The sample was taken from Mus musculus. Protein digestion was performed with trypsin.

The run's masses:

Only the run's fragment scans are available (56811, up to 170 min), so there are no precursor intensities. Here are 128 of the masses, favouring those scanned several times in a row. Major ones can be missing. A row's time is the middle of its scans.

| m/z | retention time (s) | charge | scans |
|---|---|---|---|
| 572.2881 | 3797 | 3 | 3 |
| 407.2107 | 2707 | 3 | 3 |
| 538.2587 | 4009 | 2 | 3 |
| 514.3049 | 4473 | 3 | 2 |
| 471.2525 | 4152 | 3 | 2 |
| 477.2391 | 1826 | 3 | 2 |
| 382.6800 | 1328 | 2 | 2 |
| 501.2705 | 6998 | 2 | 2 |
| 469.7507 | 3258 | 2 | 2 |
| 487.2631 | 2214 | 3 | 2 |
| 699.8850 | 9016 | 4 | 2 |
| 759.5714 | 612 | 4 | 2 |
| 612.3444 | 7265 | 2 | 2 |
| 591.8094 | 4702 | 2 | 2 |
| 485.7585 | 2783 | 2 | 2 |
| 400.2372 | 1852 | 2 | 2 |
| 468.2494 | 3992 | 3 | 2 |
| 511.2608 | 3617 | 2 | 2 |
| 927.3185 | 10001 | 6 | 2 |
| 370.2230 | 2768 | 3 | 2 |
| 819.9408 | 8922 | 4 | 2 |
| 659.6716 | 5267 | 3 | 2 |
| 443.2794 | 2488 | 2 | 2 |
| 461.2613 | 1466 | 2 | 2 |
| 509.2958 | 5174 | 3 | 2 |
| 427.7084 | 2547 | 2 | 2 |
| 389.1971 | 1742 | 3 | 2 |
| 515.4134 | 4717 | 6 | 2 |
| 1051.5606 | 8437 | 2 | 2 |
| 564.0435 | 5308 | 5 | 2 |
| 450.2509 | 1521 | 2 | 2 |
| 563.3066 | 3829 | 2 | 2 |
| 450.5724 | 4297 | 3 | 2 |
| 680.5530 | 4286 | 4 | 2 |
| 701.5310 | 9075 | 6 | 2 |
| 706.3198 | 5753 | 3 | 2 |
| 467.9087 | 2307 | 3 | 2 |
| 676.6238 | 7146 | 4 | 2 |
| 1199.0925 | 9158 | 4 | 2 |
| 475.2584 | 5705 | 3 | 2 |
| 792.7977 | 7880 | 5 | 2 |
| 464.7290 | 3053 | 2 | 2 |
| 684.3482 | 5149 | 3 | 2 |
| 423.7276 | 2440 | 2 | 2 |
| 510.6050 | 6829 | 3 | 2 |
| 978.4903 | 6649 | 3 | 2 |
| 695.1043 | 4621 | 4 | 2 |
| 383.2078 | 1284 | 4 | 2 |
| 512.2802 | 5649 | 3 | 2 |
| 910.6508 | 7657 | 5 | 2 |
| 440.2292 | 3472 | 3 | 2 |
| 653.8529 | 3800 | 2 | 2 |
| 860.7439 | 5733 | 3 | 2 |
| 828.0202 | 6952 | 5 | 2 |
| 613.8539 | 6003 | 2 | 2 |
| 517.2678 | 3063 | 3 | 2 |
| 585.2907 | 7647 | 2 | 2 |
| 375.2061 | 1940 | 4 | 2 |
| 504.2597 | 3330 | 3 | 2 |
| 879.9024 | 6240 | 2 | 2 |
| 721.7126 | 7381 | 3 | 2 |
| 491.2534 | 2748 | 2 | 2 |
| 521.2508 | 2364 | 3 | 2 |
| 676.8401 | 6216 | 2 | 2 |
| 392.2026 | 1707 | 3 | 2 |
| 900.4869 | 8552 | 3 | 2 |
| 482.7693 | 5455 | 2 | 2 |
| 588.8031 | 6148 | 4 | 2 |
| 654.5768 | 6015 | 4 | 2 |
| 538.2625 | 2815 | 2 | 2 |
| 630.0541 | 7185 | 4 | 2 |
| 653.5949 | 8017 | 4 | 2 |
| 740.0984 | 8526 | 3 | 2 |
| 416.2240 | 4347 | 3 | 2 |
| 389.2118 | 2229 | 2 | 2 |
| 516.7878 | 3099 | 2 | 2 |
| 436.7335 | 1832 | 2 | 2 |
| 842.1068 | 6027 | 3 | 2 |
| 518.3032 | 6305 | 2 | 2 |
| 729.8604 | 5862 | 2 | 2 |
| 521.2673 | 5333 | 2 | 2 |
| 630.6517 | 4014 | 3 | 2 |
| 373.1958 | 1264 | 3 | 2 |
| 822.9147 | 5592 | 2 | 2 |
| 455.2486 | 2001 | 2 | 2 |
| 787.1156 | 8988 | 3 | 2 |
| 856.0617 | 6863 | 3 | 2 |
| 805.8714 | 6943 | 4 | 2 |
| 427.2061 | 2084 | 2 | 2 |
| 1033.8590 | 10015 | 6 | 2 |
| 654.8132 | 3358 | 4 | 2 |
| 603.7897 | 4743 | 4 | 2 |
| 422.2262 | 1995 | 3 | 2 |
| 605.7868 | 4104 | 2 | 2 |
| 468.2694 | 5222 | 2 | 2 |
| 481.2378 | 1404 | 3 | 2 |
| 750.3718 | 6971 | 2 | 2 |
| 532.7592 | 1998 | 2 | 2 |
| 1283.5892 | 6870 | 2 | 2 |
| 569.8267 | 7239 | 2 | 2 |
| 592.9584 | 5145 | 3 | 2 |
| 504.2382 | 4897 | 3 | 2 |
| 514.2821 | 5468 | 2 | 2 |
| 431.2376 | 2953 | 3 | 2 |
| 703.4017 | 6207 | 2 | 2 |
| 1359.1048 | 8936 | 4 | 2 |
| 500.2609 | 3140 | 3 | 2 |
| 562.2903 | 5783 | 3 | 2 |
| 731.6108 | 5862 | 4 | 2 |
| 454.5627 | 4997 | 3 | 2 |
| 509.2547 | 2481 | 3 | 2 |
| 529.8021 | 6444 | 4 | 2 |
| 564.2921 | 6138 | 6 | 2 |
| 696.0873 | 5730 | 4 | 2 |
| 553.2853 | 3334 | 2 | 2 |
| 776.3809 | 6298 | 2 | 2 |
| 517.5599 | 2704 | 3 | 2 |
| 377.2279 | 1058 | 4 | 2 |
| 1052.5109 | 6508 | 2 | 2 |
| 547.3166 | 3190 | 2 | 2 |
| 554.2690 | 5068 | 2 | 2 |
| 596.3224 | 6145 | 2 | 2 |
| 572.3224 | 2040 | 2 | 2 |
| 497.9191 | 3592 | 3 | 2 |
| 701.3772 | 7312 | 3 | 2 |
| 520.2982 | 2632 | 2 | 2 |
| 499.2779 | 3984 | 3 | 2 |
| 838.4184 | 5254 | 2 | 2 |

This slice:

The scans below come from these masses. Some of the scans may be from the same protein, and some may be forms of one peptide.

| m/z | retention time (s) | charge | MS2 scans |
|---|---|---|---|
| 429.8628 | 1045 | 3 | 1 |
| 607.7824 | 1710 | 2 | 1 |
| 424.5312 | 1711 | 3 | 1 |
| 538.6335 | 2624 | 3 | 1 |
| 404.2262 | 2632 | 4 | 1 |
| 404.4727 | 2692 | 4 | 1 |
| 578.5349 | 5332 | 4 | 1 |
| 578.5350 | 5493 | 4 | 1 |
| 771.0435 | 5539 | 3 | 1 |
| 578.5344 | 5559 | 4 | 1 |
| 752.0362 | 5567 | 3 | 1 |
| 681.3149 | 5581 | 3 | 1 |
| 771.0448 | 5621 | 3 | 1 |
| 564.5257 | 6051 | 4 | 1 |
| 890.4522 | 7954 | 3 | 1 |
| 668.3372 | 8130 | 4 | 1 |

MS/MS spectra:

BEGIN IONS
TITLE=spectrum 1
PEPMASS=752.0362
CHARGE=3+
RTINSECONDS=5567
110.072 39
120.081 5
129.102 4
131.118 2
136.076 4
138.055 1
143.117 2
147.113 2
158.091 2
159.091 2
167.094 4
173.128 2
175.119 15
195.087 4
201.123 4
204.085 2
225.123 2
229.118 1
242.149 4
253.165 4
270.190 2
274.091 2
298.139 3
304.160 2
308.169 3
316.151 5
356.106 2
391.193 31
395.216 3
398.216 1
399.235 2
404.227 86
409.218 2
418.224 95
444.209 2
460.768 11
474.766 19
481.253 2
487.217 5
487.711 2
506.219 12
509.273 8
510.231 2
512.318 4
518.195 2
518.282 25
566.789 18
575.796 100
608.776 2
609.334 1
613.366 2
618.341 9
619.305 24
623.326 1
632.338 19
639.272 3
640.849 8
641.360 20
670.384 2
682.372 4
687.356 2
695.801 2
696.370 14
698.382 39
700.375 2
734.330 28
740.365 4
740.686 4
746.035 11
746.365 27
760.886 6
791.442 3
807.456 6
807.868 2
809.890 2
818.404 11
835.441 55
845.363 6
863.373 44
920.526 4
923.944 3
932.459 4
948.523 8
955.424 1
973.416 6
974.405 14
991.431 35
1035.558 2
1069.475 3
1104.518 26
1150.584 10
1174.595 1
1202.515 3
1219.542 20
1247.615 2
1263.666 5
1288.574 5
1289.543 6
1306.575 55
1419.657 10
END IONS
Putative IDs:
1) IRELEGHISDLQEDLDSER - very strong
Protein: Myosin-11 (Myh11, O08638)
Annotated peaks: 110.07 -> imm H | 158.09 -> y1-17 | 167.09 -> int(GH-28) | 173.13 -> int(IS-28) | 175.12 -> y1 | 195.09 -> int(GH) | 201.12 -> int(IS) | 229.12 -> int(DL) | 242.15 -> int(LQ) | 253.17 -> b2-17 | 270.19 -> b2 | 298.14 -> int(ISD-18) | 304.16 -> y2 | 308.17 -> int(GHI) | 316.15 -> int(ISD) | 391.19 -> y3 | 399.24 -> b3 | 409.22 -> b7-18^2 | 418.22 -> b7^2 | 444.21 -> int(SDLQ) | 474.77 -> b8^2 | 487.22 -> y8-18^2 | 487.71 -> y8-17^2 | 506.22 -> y4 | 509.27 -> b9-18^2 | 512.32 -> b4 | 518.28 -> b9^2 | 566.79 -> b10-18^2 | 575.80 -> b10^2 | 613.37 -> a5 | 619.31 -> y5 | 623.33 -> b11-18^2 | 632.34 -> b11^2 | 641.36 -> b5 | 670.38 -> a6 | 687.36 -> b12-18^2 | 696.37 -> b12^2 | 698.38 -> b6 | 734.33 -> y6 | 746.04 -> parent-18^3 | 746.37 -> parent-17^3 | 760.89 -> b13^2 | 809.89 -> b14-17^2 | 818.40 -> b14^2 | 835.44 -> b7 | 845.36 -> y7-18 | 863.37 -> y7 | 920.53 -> a8 | 923.94 -> b16-17^2 | 932.46 -> b16^2 | 948.52 -> b8 | 973.42 -> y8-18 | 974.41 -> y8-17 | 991.43 -> y8 | 1035.56 -> b9 | 1104.52 -> y9 | 1150.58 -> b10 | 1202.52 -> y10-17 | 1219.54 -> y10 | 1263.67 -> b11 | 1288.57 -> y11-18 | 1289.54 -> y11-17 | 1306.58 -> y11 | 1419.66 -> y12

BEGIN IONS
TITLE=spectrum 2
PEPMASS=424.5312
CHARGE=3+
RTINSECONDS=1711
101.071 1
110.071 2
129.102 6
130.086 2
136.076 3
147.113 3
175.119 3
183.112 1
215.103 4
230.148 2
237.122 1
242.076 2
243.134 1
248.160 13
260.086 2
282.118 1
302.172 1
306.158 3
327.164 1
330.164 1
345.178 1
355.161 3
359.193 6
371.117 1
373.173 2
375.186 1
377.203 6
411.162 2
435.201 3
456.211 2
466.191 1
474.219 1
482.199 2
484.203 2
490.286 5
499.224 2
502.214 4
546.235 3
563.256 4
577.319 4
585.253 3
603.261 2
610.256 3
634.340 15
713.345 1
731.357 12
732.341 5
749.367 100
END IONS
Putative IDs:
1) SH[+57.0215]EAQVQEMR - very weak
2) [+57.0215]-SHEAQVQEMR - very weak
Protein: Myosin-11 (Myh11, O08638), if the peptide is right
Annotated peaks (first sequence): 101.07 -> imm Q | 110.07 -> imm H | 175.12 -> y1 | 282.12 -> b2 | 306.16 -> y2 | 355.16 -> b6^2 | 411.16 -> b3 | 435.20 -> y3 | 482.20 -> b4 | 546.24 -> y4-17 | 563.26 -> y4 | 610.26 -> b5

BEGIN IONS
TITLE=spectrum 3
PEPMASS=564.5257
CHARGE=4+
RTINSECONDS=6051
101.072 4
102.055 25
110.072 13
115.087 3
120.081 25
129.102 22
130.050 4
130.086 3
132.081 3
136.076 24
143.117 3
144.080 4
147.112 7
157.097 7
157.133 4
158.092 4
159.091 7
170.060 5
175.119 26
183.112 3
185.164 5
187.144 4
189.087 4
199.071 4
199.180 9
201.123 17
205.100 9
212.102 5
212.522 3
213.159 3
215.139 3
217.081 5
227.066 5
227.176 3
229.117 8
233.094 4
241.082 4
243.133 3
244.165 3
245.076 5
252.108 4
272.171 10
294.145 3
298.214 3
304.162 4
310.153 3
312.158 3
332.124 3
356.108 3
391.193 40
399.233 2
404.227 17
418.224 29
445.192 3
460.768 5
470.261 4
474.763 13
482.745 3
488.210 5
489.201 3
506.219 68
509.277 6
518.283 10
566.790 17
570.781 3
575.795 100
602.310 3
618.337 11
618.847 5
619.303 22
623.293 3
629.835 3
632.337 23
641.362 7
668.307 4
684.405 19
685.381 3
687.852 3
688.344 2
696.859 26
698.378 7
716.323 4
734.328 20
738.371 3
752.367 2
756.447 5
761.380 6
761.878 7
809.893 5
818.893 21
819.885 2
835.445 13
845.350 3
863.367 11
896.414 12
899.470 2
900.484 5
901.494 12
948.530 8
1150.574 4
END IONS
Compared with scan 1, this peptide measures about 0.99 Da heavier. Shared peaks include that scan's b11^2, y1, y2, y3, y4, y5, y6 and y7. Moved by the same mass, divided by the ion's charge: scan 1's b12^2 to 696.86, b13^2 to 761.38, b14^2 to 818.89.
Putative IDs:
1) IRELEGHISDLQ[+0.9840]EDLDSER - very strong
Protein: Myosin-11 (Myh11, O08638)
Annotated peaks: 102.06 -> imm E | 110.07 -> imm H | 158.09 -> y1-17 | 175.12 -> y1 | 183.11 -> int(IS-18) | 189.09 -> int(SE-28) | 199.07 -> int(SE-18) | 201.12 -> int(IS) | 215.14 -> int(EL-28) | 217.08 -> int(SE) | 227.07 -> int(ED-18) | 229.12 -> int(DL) | 243.13 -> int(EL) | 245.08 -> int(ED) | 304.16 -> y2 | 310.15 -> y5^2 | 391.19 -> y3 | 399.23 -> b3 | 418.22 -> b7^2 | 445.19 -> int(SDLQ[+0.9840]) | 474.76 -> b8^2 | 488.21 -> y4-18 | 506.22 -> y4 | 509.28 -> b9-18^2 | 518.28 -> b9^2 | 566.79 -> b10-18^2 | 575.80 -> b10^2 | 619.30 -> y5 | 632.34 -> b11^2 | 641.36 -> b5 | 687.85 -> b12-18^2 | 688.34 -> b12-17^2 | 696.86 -> b12^2 | 698.38 -> b6 | 716.32 -> y6-18 | 734.33 -> y6 | 752.37 -> b13-18^2 | 761.38 -> b13^2 | 761.88 -> b13^2 isotope | 809.89 -> b14-18^2 | 818.89 -> b14^2 | 835.45 -> b7 | 863.37 -> y7 | 948.53 -> b8 | 1150.57 -> b10

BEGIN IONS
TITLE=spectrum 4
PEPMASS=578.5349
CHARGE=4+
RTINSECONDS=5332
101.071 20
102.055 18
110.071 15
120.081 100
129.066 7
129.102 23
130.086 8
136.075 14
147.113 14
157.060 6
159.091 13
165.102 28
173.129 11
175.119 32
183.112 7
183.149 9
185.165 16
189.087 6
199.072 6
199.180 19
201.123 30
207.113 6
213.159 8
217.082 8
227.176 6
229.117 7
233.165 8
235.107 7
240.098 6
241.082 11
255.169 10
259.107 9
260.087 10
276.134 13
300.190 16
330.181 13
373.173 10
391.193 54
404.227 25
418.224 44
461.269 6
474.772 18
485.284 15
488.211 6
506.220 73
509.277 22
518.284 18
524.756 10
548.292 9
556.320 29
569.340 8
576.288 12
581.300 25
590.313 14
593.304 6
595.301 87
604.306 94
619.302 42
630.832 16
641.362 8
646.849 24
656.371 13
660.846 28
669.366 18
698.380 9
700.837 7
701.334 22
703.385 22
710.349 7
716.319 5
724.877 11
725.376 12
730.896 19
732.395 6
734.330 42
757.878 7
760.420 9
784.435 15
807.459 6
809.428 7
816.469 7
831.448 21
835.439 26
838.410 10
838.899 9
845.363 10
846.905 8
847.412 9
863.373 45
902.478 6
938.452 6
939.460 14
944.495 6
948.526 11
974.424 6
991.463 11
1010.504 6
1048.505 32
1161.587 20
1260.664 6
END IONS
Against scan 1, the neutral mass is about 57.02 Da heavier. Shared peaks include that scan's b8^2, b9^2, y1, y3, y4, y5, y6 and y7. Shifted by that mass, divided by the ion's charge: scan 1's b10^2 to 604.31, b11^2 to 660.85, b12^2 to 724.88, b14^2 to 846.91.
Putative IDs:
1) IRELEGHISD[+57.0215]LQEDLDSER - strong
Protein: Myosin-11 (Myh11, O08638)
Annotated peaks: 101.07 -> imm Q | 102.06 -> imm E | 110.07 -> imm H | 173.13 -> int(IS-28) | 175.12 -> y1 | 183.11 -> int(IS-18) | 189.09 -> int(SE-28) | 199.07 -> int(SE-18) | 201.12 -> int(IS) | 217.08 -> int(SE) | 229.12 -> int(DL) | 260.09 -> int(SD[+57.0215]) | 373.17 -> int(ISD[+57.0215]) | 391.19 -> y3 | 418.22 -> b7^2 | 474.77 -> b8^2 | 488.21 -> y4-18 | 506.22 -> y4 | 509.28 -> b9-18^2 | 518.28 -> b9^2 | 595.30 -> b10-18^2 | 604.31 -> b10^2 | 619.30 -> y5 | 641.36 -> b5 | 660.85 -> b11^2 | 698.38 -> b6 | 716.32 -> y6-18 | 724.88 -> b12^2 | 725.38 -> b12^2 isotope | 734.33 -> y6 | 835.44 -> b7 | 845.36 -> y7-18 | 846.91 -> b14^2 | 847.41 -> b14^2 isotope | 863.37 -> y7 | 948.53 -> b8

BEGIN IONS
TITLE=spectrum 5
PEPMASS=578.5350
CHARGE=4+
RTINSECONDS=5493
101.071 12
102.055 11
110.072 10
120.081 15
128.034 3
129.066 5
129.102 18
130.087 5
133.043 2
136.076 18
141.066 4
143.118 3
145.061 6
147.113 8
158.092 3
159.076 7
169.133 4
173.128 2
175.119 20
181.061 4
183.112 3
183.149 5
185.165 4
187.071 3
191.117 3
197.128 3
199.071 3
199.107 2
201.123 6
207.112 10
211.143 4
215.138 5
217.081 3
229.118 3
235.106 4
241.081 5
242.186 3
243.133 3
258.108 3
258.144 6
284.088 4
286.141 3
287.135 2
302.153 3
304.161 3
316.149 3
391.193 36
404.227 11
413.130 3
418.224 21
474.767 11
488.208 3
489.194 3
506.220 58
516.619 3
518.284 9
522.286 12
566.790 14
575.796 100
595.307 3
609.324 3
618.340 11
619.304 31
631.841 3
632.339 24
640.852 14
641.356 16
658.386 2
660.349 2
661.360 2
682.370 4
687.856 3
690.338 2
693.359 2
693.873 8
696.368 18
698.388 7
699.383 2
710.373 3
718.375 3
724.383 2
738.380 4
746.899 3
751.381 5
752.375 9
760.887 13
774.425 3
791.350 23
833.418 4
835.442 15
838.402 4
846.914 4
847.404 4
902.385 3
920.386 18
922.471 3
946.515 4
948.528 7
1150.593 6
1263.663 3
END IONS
Same precursor as scan 4, but 3 min later. A modification may sit on another residue here, which would move the fragments between the two sites. Shared peaks include scan 4's b8, b8^2, b9^2, b14^2, y1, y3, y4 and y5.
Putative IDs:
1) IRELEGHISDLQED[+57.0215]LDSER - moderate
Protein: Myosin-11 (Myh11, O08638), if the peptide is right
Annotated peaks: 101.07 -> imm Q | 102.06 -> imm E | 110.07 -> imm H | 158.09 -> y1-17 | 159.08 -> int(EG-28) | 173.13 -> int(IS-28) | 175.12 -> y1 | 183.11 -> int(IS-18) | 187.07 -> int(EG) | 191.12 -> b3-18^2 | 199.07 -> int(SE-18) | 201.12 -> int(IS) | 215.14 -> int(EL-28) | 217.08 -> int(SE) | 229.12 -> int(DL) | 243.13 -> int(EL) | 258.11 -> int(QE) | 258.14 -> int(D[+57.0215]L-28) | 286.14 -> int(D[+57.0215]L) | 287.14 -> y2-17 | 304.16 -> y2 | 316.15 -> int(ISD) | 391.19 -> y3 | 418.22 -> b7^2 | 474.77 -> b8^2 | 488.21 -> y4-18 | 489.19 -> y4-17 | 506.22 -> y4 | 518.28 -> b9^2 | 566.79 -> b10-18^2 | 575.80 -> b10^2 | 619.30 -> y5 | 632.34 -> b11^2 | 641.36 -> b5 | 687.86 -> b12-17^2 | 696.37 -> b12^2 | 698.39 -> b6 | 752.38 -> b13-17^2 | 760.89 -> b13^2 | 791.35 -> y6 | 835.44 -> b7 | 838.40 -> b14-17^2 | 846.91 -> b14^2 | 902.39 -> y7-18 | 948.53 -> b8 | 1150.59 -> b10 | 1263.66 -> b11

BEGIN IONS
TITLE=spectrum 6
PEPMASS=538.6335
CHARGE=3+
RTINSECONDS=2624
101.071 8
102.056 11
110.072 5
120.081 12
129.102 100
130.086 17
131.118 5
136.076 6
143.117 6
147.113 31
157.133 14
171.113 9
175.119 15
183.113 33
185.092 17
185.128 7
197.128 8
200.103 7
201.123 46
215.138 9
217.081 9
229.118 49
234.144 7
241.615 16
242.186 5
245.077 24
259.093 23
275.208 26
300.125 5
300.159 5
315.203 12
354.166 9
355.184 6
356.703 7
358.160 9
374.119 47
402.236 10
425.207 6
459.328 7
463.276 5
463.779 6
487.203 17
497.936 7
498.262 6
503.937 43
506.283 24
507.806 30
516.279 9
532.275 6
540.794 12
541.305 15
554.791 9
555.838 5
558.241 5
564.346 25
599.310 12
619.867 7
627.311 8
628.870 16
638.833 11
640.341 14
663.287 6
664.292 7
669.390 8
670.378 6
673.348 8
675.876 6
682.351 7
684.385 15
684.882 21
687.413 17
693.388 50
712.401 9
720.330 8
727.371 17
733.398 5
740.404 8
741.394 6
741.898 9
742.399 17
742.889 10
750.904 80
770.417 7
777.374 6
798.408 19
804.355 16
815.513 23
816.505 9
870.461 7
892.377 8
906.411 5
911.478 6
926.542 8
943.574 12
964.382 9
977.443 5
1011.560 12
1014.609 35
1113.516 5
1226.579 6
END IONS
Putative IDs:
1) LDEEIAQKNNALKK - very strong
Protein: Myosin-11 (Myh11, O08638)
Annotated peaks: 101.07 -> imm Q | 102.06 -> imm E | 129.10 -> y1-18 | 130.09 -> y1-17 | 147.11 -> y1 | 157.13 -> int(IA-28) | 185.13 -> int(IA) | 200.10 -> int(AQ) | 201.12 -> a2 | 217.08 -> int(DE-28) | 229.12 -> b2 | 242.19 -> int(LK) | 245.08 -> int(DE) | 259.09 -> int(EE) | 275.21 -> y2 | 358.16 -> b3 | 374.12 -> int(DEE) | 459.33 -> y4 | 463.78 -> y8-17^2 | 487.20 -> b4 | 507.81 -> y9^2 | 555.84 -> y10-17^2 | 564.35 -> y10^2 | 619.87 -> y11-18^2 | 628.87 -> y11^2 | 684.39 -> y12-18^2 | 684.88 -> y12-17^2 | 687.41 -> y6 | 693.39 -> y12^2 | 741.90 -> y13-18^2 | 742.40 -> y13-17^2 | 750.90 -> y13^2 | 815.51 -> y7 | 926.54 -> y8-17 | 943.57 -> y8 | 1014.61 -> y9

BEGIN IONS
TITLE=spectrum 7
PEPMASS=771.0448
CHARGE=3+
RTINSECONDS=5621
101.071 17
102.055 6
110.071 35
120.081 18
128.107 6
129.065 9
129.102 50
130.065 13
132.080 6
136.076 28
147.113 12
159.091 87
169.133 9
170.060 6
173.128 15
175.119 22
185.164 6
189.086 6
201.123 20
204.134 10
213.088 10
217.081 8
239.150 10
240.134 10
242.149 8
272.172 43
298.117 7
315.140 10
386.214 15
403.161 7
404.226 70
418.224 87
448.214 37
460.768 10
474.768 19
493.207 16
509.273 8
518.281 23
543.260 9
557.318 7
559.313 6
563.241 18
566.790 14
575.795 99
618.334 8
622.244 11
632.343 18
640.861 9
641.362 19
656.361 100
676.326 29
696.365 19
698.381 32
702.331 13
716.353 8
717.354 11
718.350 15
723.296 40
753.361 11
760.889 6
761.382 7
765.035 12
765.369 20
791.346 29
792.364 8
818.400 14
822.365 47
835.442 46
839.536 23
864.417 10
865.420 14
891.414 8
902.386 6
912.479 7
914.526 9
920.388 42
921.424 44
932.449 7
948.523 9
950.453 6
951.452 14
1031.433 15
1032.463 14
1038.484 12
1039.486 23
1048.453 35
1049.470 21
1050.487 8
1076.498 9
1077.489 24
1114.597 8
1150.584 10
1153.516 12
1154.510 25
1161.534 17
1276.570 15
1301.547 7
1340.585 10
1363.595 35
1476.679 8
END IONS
Same neutral mass as scan 4, in a different charge state, but 5 min later. A modification may sit on another residue here, which would move the fragments between the two sites. The peaks in common include that scan's b5, b6, b7, b7^2, b8, b8^2, b9^2 and y1.
Putative IDs:
1) IRELEGHISDLQEDLDSE[+57.0215]R - moderate
Protein: Myosin-11 (Myh11, O08638), if the peptide is right
Annotated peaks: 101.07 -> imm Q | 102.06 -> imm E | 110.07 -> imm H | 173.13 -> int(IS-28) | 175.12 -> y1 | 201.12 -> int(IS) | 242.15 -> int(LQ) | 418.22 -> b7^2 | 448.21 -> y3 | 474.77 -> b8^2 | 509.27 -> b9-18^2 | 518.28 -> b9^2 | 563.24 -> y4 | 566.79 -> b10-18^2 | 575.80 -> b10^2 | 632.34 -> b11^2 | 641.36 -> b5 | 676.33 -> y5 | 696.37 -> b12^2 | 698.38 -> b6 | 760.89 -> b13^2 | 765.04 -> parent-18^3 | 765.37 -> parent-17^3 | 791.35 -> y6 | 818.40 -> b14^2 | 835.44 -> b7 | 902.39 -> y7-18 | 920.39 -> y7 | 932.45 -> b16^2 | 948.52 -> b8 | 1031.43 -> y8-17 | 1048.45 -> y8 | 1150.58 -> b10 | 1161.53 -> y9 | 1276.57 -> y10 | 1363.60 -> y11 | 1476.68 -> y12

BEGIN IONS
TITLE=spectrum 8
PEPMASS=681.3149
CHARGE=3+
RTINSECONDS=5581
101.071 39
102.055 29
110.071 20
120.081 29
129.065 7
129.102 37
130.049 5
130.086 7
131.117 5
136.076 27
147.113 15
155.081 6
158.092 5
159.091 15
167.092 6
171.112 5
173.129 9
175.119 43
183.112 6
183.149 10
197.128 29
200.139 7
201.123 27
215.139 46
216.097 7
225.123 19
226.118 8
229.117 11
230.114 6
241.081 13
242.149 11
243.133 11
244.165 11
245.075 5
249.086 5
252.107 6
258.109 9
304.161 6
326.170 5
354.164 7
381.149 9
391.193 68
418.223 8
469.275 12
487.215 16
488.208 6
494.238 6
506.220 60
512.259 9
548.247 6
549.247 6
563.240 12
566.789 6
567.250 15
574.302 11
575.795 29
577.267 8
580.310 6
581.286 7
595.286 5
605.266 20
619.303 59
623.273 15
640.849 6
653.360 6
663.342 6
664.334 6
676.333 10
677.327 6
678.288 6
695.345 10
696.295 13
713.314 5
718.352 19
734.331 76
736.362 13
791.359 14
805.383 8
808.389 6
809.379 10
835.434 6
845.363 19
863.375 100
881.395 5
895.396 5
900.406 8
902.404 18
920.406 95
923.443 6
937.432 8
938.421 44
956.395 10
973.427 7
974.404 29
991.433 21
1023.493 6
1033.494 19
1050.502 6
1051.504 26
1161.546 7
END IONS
Against scan 1, the neutral mass is about 212.16 Da lighter. Shared peaks include scan 1's y1, y2, y3, y4, y5, y6, y7 and y8. Shifted by that mass: that scan's b7 to 623.27 (b5 here), b8 to 736.36 (b6 here), b10 to 938.42 (b8 here), b11 to 1051.50 (b9 here).
Putative IDs:
1) ELEGH[+57.0215]ISDLQEDLDSER - moderate
2) ELE[+57.0215]GHISDLQEDLDSER - very weak
Protein: Myosin-11 (Myh11, O08638), if the peptide is right
Annotated peaks (first sequence): 101.07 -> imm Q | 102.06 -> a1 | 110.07 -> imm H | 158.09 -> y1-17 | 173.13 -> int(IS-28) | 175.12 -> y1 | 183.11 -> int(IS-18) | 201.12 -> int(IS) | 215.14 -> a2 | 225.12 -> b2-18 | 229.12 -> int(DL) | 230.11 -> int(QE-28) | 242.15 -> int(LQ) | 243.13 -> b2 | 245.08 -> int(ED) | 252.11 -> int(GH[+57.0215]) | 258.11 -> int(QE) | 304.16 -> y2 | 354.16 -> b3-18 | 381.15 -> int(EGH[+57.0215]) | 391.19 -> y3 | 487.22 -> y8-18^2 | 488.21 -> y4-18 | 494.24 -> int(LEGH[+57.0215]) | 506.22 -> y4 | 581.29 -> b10-18^2 | 595.29 -> a5 | 605.27 -> b5-18 | 619.30 -> y5 | 623.27 -> b5 | 718.35 -> b6-18 | 734.33 -> y6 | 736.36 -> b6 | 805.38 -> b7-18 | 845.36 -> y7-18 | 863.38 -> y7 | 900.41 -> y15^2 | 920.41 -> b8-18 | 938.42 -> b8 | 973.43 -> y8-18 | 974.40 -> y8-17 | 991.43 -> y8 | 1033.49 -> b9-18 | 1051.50 -> b9 | 1161.55 -> b10-18

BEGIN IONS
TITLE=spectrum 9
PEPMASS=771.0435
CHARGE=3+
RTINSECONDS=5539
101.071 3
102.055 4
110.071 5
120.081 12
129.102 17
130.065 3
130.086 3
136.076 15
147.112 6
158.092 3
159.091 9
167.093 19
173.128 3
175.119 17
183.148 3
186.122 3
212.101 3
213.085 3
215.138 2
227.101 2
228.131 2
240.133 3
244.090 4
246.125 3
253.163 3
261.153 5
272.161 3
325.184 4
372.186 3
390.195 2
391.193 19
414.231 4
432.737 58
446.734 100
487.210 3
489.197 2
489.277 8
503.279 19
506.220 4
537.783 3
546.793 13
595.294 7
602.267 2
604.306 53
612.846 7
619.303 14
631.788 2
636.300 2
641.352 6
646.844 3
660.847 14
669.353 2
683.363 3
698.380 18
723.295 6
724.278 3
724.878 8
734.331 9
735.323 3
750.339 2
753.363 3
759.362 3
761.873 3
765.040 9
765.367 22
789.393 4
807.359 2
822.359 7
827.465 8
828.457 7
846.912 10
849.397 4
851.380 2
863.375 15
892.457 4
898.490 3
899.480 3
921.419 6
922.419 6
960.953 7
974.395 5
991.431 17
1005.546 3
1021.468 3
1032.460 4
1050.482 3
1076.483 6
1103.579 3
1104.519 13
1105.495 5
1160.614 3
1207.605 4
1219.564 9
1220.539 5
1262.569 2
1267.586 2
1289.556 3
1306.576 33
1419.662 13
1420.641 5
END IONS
The same neutral mass as scan 4, in a different charge state, but 3 min later. A modification may sit on another residue here, which would move the fragments between the two sites. The peaks in common include that scan's b12^2, b14^2, y1, y3, y4, y5, y6 and y7.
Putative IDs:
1) IRELEGH[+57.0215]ISDLQEDLDSER - weak
2) IRE[+57.0215]LEGHISDLQEDLDSER - very weak
3) IRELE[+57.0215]GHISDLQEDLDSER - very weak
Protein: Myosin-11 (Myh11, O08638), if the peptide is right
Annotated peaks (first sequence): 101.07 -> imm Q | 102.06 -> imm E | 110.07 -> imm H | 158.09 -> y1-17 | 175.12 -> y1 | 253.16 -> b2-17 | 391.19 -> y3 | 446.73 -> b7^2 | 487.21 -> y8-18^2 | 489.20 -> y4-17 | 503.28 -> b8^2 | 506.22 -> y4 | 537.78 -> b9-18^2 | 546.79 -> b9^2 | 604.31 -> b10^2 | 619.30 -> y5 | 660.85 -> b11^2 | 698.38 -> b6 | 724.88 -> b12^2 | 734.33 -> y6 | 765.04 -> parent-18^3 | 765.37 -> parent-17^3 | 789.39 -> b13^2 | 846.91 -> b14^2 | 863.38 -> y7 | 892.46 -> b7 | 974.40 -> y8-17 | 991.43 -> y8 | 1005.55 -> b8 | 1021.47 -> y17^2 | 1104.52 -> y9 | 1207.61 -> b10 | 1289.56 -> y11-17 | 1306.58 -> y11 | 1419.66 -> y12

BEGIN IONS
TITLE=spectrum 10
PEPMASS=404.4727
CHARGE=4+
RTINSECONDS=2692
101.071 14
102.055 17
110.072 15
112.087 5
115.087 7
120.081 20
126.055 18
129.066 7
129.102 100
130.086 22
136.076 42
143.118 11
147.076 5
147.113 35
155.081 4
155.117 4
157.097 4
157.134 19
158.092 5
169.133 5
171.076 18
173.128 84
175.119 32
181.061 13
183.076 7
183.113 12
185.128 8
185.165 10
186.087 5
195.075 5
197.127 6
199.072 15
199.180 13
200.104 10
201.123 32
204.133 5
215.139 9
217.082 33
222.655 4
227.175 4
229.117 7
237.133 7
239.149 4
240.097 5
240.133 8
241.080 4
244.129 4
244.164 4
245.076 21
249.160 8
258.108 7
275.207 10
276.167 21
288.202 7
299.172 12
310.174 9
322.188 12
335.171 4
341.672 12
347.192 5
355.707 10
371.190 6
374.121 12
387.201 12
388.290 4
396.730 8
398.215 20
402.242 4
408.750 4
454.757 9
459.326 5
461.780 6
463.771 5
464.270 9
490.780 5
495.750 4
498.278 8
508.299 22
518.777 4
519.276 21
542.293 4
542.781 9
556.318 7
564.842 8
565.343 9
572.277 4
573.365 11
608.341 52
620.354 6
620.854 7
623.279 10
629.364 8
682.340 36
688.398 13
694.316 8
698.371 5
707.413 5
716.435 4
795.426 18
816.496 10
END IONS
Against scan 6, the neutral mass is about 0.98 Da heavier. Recurring here: that scan's b2, y1, y2 and y4. Shifted by that mass, divided by the ion's charge: scan 6's y6 to 688.40, y7 to 816.50, y9^2 to 508.30, y10^2 to 564.84, y11^2 to 629.36.
Putative IDs:
1) LDEEIAQKN[+0.9840]NALKK - strong
2) LDEEIAQKNN[+0.9840]ALKK - very weak
Protein: Myosin-11 (Myh11, O08638)
Annotated peaks (first sequence): 101.07 -> imm Q | 102.06 -> imm E | 129.10 -> y1-18 | 130.09 -> y1-17 | 147.11 -> y1 | 201.12 -> a2 | 229.12 -> b2 | 275.21 -> y2 | 388.29 -> y3 | 408.75 -> y7^2 | 459.33 -> y4 | 464.27 -> y8-17^2 | 508.30 -> y9^2 | 556.32 -> y10-17^2 | 564.84 -> y10^2 | 565.34 -> y10^2 isotope | 573.37 -> y5 | 620.35 -> y11-18^2 | 620.85 -> y11-17^2 | 629.36 -> y11^2 | 688.40 -> y6 | 816.50 -> y7

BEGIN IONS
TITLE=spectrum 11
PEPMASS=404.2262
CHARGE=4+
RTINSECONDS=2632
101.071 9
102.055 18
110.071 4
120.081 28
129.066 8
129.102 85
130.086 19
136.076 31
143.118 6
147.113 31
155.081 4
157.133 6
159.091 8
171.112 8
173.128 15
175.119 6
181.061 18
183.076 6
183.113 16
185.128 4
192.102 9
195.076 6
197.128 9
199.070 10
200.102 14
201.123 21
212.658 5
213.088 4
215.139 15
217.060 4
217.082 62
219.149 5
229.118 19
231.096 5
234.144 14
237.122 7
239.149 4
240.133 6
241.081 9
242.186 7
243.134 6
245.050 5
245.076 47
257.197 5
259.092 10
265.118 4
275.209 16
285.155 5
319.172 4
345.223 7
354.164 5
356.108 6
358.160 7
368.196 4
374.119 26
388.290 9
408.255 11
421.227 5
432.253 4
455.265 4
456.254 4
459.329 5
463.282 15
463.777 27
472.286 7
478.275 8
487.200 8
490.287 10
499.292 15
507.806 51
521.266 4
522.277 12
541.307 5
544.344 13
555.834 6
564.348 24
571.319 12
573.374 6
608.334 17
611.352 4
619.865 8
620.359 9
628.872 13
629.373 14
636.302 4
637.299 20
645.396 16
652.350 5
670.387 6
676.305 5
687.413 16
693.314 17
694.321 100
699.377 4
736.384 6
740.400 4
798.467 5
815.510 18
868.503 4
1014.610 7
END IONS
Same neutral mass as scan 6, in a different charge state and at about the same time. Shared peaks include scan 6's y2, y4, y6, y7, y9, y9^2, y10^2 and y11^2.
Putative IDs:
1) LDEEIAQKNNALKK - very strong
Protein: Myosin-11 (Myh11, O08638)
Annotated peaks: 101.07 -> imm Q | 102.06 -> imm E | 129.10 -> y1-18 | 130.09 -> y1-17 | 147.11 -> y1 | 201.12 -> a2 | 229.12 -> b2 | 257.20 -> y2-18 | 275.21 -> y2 | 356.11 -> int(DEE-18) | 358.16 -> b3 | 374.12 -> int(DEE) | 388.29 -> y3 | 408.26 -> y7^2 | 459.33 -> y4 | 463.78 -> y8-17^2 | 472.29 -> y8^2 | 487.20 -> b4 | 499.29 -> y9-17^2 | 507.81 -> y9^2 | 521.27 -> b9^2 | 555.83 -> y10-17^2 | 564.35 -> y10^2 | 573.37 -> y5 | 619.87 -> y11-18^2 | 620.36 -> y11-17^2 | 628.87 -> y11^2 | 629.37 -> y11^2 isotope | 670.39 -> y6-17 | 687.41 -> y6 | 815.51 -> y7 | 1014.61 -> y9

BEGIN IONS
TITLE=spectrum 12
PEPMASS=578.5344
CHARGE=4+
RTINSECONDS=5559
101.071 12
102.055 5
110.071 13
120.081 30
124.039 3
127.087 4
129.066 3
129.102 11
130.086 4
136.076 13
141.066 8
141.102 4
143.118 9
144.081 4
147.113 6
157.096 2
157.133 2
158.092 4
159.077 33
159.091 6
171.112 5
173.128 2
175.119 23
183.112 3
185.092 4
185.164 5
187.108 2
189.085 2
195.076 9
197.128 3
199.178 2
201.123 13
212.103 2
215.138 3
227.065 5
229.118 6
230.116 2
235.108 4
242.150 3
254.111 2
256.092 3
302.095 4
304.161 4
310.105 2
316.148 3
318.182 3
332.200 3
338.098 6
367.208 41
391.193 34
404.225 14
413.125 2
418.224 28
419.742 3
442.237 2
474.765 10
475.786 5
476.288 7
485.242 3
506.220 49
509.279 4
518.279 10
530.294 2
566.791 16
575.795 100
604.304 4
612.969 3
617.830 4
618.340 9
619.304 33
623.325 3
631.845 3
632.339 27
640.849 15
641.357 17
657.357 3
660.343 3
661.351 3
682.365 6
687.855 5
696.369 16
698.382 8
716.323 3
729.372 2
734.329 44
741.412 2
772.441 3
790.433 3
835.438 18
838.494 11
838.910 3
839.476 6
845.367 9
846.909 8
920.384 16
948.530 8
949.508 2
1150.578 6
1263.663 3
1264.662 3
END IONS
Putative IDs: no reliable match

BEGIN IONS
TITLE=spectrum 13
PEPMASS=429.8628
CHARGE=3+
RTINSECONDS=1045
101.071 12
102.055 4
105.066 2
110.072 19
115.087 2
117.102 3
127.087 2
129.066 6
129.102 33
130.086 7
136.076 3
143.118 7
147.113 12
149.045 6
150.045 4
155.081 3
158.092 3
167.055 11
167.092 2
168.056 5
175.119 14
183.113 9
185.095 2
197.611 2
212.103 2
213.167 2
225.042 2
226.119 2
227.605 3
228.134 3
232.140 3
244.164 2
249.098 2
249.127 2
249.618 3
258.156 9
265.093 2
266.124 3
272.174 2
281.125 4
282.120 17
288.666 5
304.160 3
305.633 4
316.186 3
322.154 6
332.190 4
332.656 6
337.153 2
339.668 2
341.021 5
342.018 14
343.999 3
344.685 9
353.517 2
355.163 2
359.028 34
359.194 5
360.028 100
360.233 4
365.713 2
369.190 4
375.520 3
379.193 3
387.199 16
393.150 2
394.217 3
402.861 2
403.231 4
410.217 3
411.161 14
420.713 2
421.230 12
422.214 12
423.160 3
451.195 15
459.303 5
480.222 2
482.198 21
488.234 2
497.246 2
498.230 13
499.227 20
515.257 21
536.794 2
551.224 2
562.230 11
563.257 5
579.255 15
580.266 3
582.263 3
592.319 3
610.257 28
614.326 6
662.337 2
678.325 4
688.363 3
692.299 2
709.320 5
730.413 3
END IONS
Putative IDs:
1) SH[+57.0215]EAQVQEM[+15.9949]R - weak
2) [+57.0215]-SHEAQVQEM[+15.9949]R - very weak
Protein: Myosin-11 (Myh11, O08638), if the peptide is right
Annotated peaks (first sequence): 101.07 -> imm Q | 102.06 -> imm E | 110.07 -> imm H | 158.09 -> y1-17 | 175.12 -> y1 | 258.16 -> y2-64 | 281.13 -> y4-18^2 | 282.12 -> b2 | 305.63 -> b5^2 | 322.15 -> y2 | 339.67 -> y5^2 | 355.16 -> b6^2 | 387.20 -> y3-64 | 393.15 -> b3-18 | 411.16 -> b3 | 451.20 -> y3 | 482.20 -> b4 | 515.26 -> y4-64 | 562.23 -> y4-17 | 579.26 -> y4 | 582.26 -> a5 | 610.26 -> b5 | 614.33 -> y5-64 | 678.33 -> y5 | 692.30 -> b6-17 | 709.32 -> b6

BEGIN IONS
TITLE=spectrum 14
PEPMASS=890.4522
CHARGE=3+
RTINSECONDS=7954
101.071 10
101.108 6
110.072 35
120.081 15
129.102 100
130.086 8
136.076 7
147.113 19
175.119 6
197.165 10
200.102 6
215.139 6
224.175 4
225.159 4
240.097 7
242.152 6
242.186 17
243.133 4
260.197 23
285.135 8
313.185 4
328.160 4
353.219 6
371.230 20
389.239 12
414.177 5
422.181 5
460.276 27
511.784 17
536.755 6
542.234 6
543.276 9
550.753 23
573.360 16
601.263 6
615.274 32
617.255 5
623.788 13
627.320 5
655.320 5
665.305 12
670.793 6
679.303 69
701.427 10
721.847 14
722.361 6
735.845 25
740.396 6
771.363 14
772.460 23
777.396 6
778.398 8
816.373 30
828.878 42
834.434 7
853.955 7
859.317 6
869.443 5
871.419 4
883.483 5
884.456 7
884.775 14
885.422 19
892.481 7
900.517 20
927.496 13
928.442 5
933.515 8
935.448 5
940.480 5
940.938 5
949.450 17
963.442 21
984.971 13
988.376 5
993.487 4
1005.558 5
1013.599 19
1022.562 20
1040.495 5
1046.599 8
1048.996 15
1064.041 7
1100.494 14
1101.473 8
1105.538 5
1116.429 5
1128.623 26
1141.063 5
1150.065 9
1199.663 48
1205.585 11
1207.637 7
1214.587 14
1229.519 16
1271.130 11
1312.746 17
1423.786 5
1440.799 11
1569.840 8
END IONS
Putative IDs:
1) KLEGDASDFHEQIADLQAQIAELK - very strong
Protein: Myosin-11 (Myh11, O08638)
Annotated peaks: 101.07 -> imm Q | 101.11 -> a1 | 110.07 -> imm H | 120.08 -> imm F | 129.10 -> y1-18 | 130.09 -> y1-17 | 147.11 -> y1 | 200.10 -> int(QA) | 215.14 -> int(LE-28) | 224.18 -> b2-18 | 225.16 -> b2-17 | 242.15 -> int(QI) | 242.19 -> b2 | 243.13 -> int(LE) | 260.20 -> y2 | 285.14 -> int(FH) | 313.19 -> int(QIA) | 328.16 -> int(QAQ) | 353.22 -> b3-18 | 371.23 -> b3 | 389.24 -> y3 | 414.18 -> int(FHE) | 460.28 -> y4 | 542.23 -> b10-17^2 | 543.28 -> b5 | 550.75 -> b10^2 | 573.36 -> y5 | 615.27 -> b11^2 | 670.79 -> b12-17^2 | 679.30 -> b12^2 | 701.43 -> y6 | 735.85 -> b13^2 | 771.36 -> b14^2 | 772.46 -> y7 | 816.37 -> b8 | 828.88 -> b15^2 | 853.96 -> y15^2 | 883.48 -> y8-17 | 884.46 -> parent-18^3 | 884.78 -> parent-17^3 | 885.42 -> b16^2 | 900.52 -> y8 | 927.50 -> y16^2 | 935.45 -> a9 | 940.94 -> b17-17^2 | 949.45 -> b17^2 | 963.44 -> b9 | 984.97 -> b18^2 | 1013.60 -> y9 | 1040.50 -> b19-17^2 | 1049.00 -> b19^2 | 1064.04 -> y19^2 | 1100.49 -> b10 | 1105.54 -> b20^2 | 1128.62 -> y10 | 1141.06 -> b21^2 | 1150.07 -> y21^2 | 1199.66 -> y11 | 1205.59 -> b22^2 | 1214.59 -> y22^2 | 1271.13 -> y23^2 | 1312.75 -> y12 | 1423.79 -> y13-17 | 1440.80 -> y13 | 1569.84 -> y14

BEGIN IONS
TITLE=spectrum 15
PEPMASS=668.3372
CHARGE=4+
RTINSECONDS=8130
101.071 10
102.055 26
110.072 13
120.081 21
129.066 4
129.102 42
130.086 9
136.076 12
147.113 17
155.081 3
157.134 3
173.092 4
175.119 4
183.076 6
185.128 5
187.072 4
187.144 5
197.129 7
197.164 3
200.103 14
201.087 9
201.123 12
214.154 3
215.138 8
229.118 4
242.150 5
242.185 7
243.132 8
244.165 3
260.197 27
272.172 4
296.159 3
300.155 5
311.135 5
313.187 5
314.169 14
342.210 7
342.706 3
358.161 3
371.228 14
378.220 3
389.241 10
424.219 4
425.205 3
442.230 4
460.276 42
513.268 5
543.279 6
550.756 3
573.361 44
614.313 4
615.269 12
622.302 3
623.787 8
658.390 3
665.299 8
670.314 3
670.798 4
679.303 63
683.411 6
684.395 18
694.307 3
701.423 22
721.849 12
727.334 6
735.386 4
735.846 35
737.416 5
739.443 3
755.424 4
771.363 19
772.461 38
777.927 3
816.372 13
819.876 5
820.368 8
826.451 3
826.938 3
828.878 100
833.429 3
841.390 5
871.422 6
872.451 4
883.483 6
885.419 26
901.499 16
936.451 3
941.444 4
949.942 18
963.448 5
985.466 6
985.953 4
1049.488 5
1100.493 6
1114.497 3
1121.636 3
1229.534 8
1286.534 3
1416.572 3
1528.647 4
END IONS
Relative to scan 14, this peptide measures about 0.98 Da heavier. Recurring here: that scan's b16^2, y1, y2, y3, y4, y5, y6 and y7. Moved by the same mass, divided by the ion's charge: that scan's b17^2 to 949.94, b18^2 to 985.47, b19^2 to 1049.49, y8 to 901.50.
Putative IDs:
1) KLEGDASDFHEQIADLQ[+0.9840]AQIAELK - very strong
Protein: Myosin-11 (Myh11, O08638)
Annotated peaks: 101.07 -> imm Q | 102.06 -> imm E | 110.07 -> imm H | 120.08 -> imm F | 129.10 -> y1-18 | 130.09 -> y1-17 | 147.11 -> y1 | 157.13 -> int(IA-28) | 173.09 -> int(Q[+0.9840]A-28) | 185.13 -> int(IA) | 187.07 -> int(EG) | 200.10 -> int(AQ) | 201.09 -> int(Q[+0.9840]A) | 201.12 -> int(DL-28) | 214.15 -> int(QI-28) | 215.14 -> int(LE-28) | 229.12 -> int(DL) | 242.15 -> int(QI) | 242.19 -> b2 | 243.13 -> int(LE) | 260.20 -> y2 | 300.16 -> int(LEG) | 313.19 -> int(QIA) | 314.17 -> int(LQ[+0.9840]A) | 342.21 -> y6-18^2 | 358.16 -> int(DLQ[+0.9840]) | 371.23 -> b3 | 378.22 -> y7-17^2 | 389.24 -> y3 | 442.23 -> int(EQIA) | 460.28 -> y4 | 543.28 -> b5 | 550.76 -> b10^2 | 573.36 -> y5 | 614.31 -> b6 | 615.27 -> b11^2 | 670.80 -> b12-17^2 | 679.30 -> b12^2 | 683.41 -> y6-18 | 684.40 -> y6-17 | 701.42 -> y6 | 727.33 -> b13-17^2 | 735.85 -> b13^2 | 755.42 -> y7-17 | 771.36 -> b14^2 | 772.46 -> y7 | 816.37 -> b8 | 819.88 -> b15-18^2 | 820.37 -> b15-17^2 | 828.88 -> b15^2 | 883.48 -> y8-18 | 885.42 -> b16^2 | 901.50 -> y8 | 949.94 -> b17^2 | 963.45 -> b9 | 985.47 -> b18^2 | 1049.49 -> b19^2 | 1100.49 -> b10 | 1229.53 -> b11

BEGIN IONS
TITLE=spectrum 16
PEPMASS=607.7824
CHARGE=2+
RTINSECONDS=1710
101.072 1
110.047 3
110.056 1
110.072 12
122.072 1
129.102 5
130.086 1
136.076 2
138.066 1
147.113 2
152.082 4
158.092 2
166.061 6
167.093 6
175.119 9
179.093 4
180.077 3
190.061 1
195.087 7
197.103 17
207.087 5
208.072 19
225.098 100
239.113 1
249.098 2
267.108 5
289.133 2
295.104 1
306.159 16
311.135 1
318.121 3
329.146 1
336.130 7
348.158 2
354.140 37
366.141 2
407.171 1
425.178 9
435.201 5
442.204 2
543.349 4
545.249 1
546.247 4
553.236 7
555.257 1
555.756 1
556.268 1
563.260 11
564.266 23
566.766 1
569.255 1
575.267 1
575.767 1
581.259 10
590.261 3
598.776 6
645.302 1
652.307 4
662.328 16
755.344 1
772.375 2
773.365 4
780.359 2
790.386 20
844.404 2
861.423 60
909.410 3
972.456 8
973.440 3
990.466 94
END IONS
Putative IDs:
1) SHEAQVQEMR - very strong
Protein: Myosin-11 (Myh11, O08638)
Annotated peaks: 101.07 -> imm Q | 110.07 -> imm H | 158.09 -> y1-17 | 175.12 -> y1 | 197.10 -> a2 | 207.09 -> b2-18 | 225.10 -> b2 | 239.11 -> int(HE-28) | 249.10 -> int(HE-18) | 267.11 -> int(HE) | 289.13 -> y2-17 | 306.16 -> y2 | 311.14 -> int(EAQ-18) | 329.15 -> int(EAQ) | 336.13 -> b3-18 | 354.14 -> b3 | 407.17 -> b4-18 | 425.18 -> b4 | 435.20 -> y3 | 545.25 -> y4-18 | 553.24 -> b5 | 555.26 -> y9-18^2 | 555.76 -> y9-17^2 | 563.26 -> y4 | 564.27 -> y9^2 | 598.78 -> parent-18^2 | 645.30 -> y5-17 | 652.31 -> b6 | 662.33 -> y5 | 772.38 -> y6-18 | 773.37 -> y6-17 | 780.36 -> b7 | 790.39 -> y6 | 844.40 -> y7-17 | 861.42 -> y7 | 909.41 -> b8 | 972.46 -> y8-18 | 973.44 -> y8-17 | 990.47 -> y8

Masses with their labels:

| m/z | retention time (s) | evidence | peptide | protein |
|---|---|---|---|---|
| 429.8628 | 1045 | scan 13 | SH[+57.0215]EAQVQEM[+15.9949]R (uncertain) | Myh11, if the peptide is right |
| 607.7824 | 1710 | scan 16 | SHEAQVQEMR | Myh11 |
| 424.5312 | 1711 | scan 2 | SH[+57.0215]EAQVQEMR (only a guess) | Myh11, if the peptide is right |
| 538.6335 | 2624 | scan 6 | LDEEIAQKNNALKK | Myh11 |
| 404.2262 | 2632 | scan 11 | LDEEIAQKNNALKK | Myh11 |
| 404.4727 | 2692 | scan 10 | LDEEIAQKN[+0.9840]NALKK (site uncertain) | Myh11 |
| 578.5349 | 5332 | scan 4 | IRELEGHISD[+57.0215]LQEDLDSER | Myh11 |
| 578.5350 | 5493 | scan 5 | IRELEGHISDLQED[+57.0215]LDSER (uncertain) | Myh11, if the peptide is right |
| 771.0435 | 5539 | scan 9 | IRELEGH[+57.0215]ISDLQEDLDSER (uncertain) | Myh11, if the peptide is right |
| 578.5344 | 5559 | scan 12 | unassigned | - |
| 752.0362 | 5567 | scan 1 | IRELEGHISDLQEDLDSER | Myh11 |
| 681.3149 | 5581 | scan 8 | ELEGH[+57.0215]ISDLQEDLDSER (uncertain) | Myh11, if the peptide is right |
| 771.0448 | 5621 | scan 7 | IRELEGHISDLQEDLDSE[+57.0215]R (uncertain) | Myh11, if the peptide is right |
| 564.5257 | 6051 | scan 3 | IRELEGHISDLQ[+0.9840]EDLDSER | Myh11 |
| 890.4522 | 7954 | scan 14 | KLEGDASDFHEQIADLQAQIAELK | Myh11 |
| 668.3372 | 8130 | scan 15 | KLEGDASDFHEQIADLQ[+0.9840]AQIAELK | Myh11 |

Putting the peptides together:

- Scans 1, 3, 4, 6, 10, 11, 14, 15 and 16: 4 peptides of Myosin-11 (Myh11, O08638). These scans cover residues 1059-1082, 1099-1131 and 1189-1198 of its 1972 residues. Scans 2, 5, 7, 8, 9 and 13 may belong here too.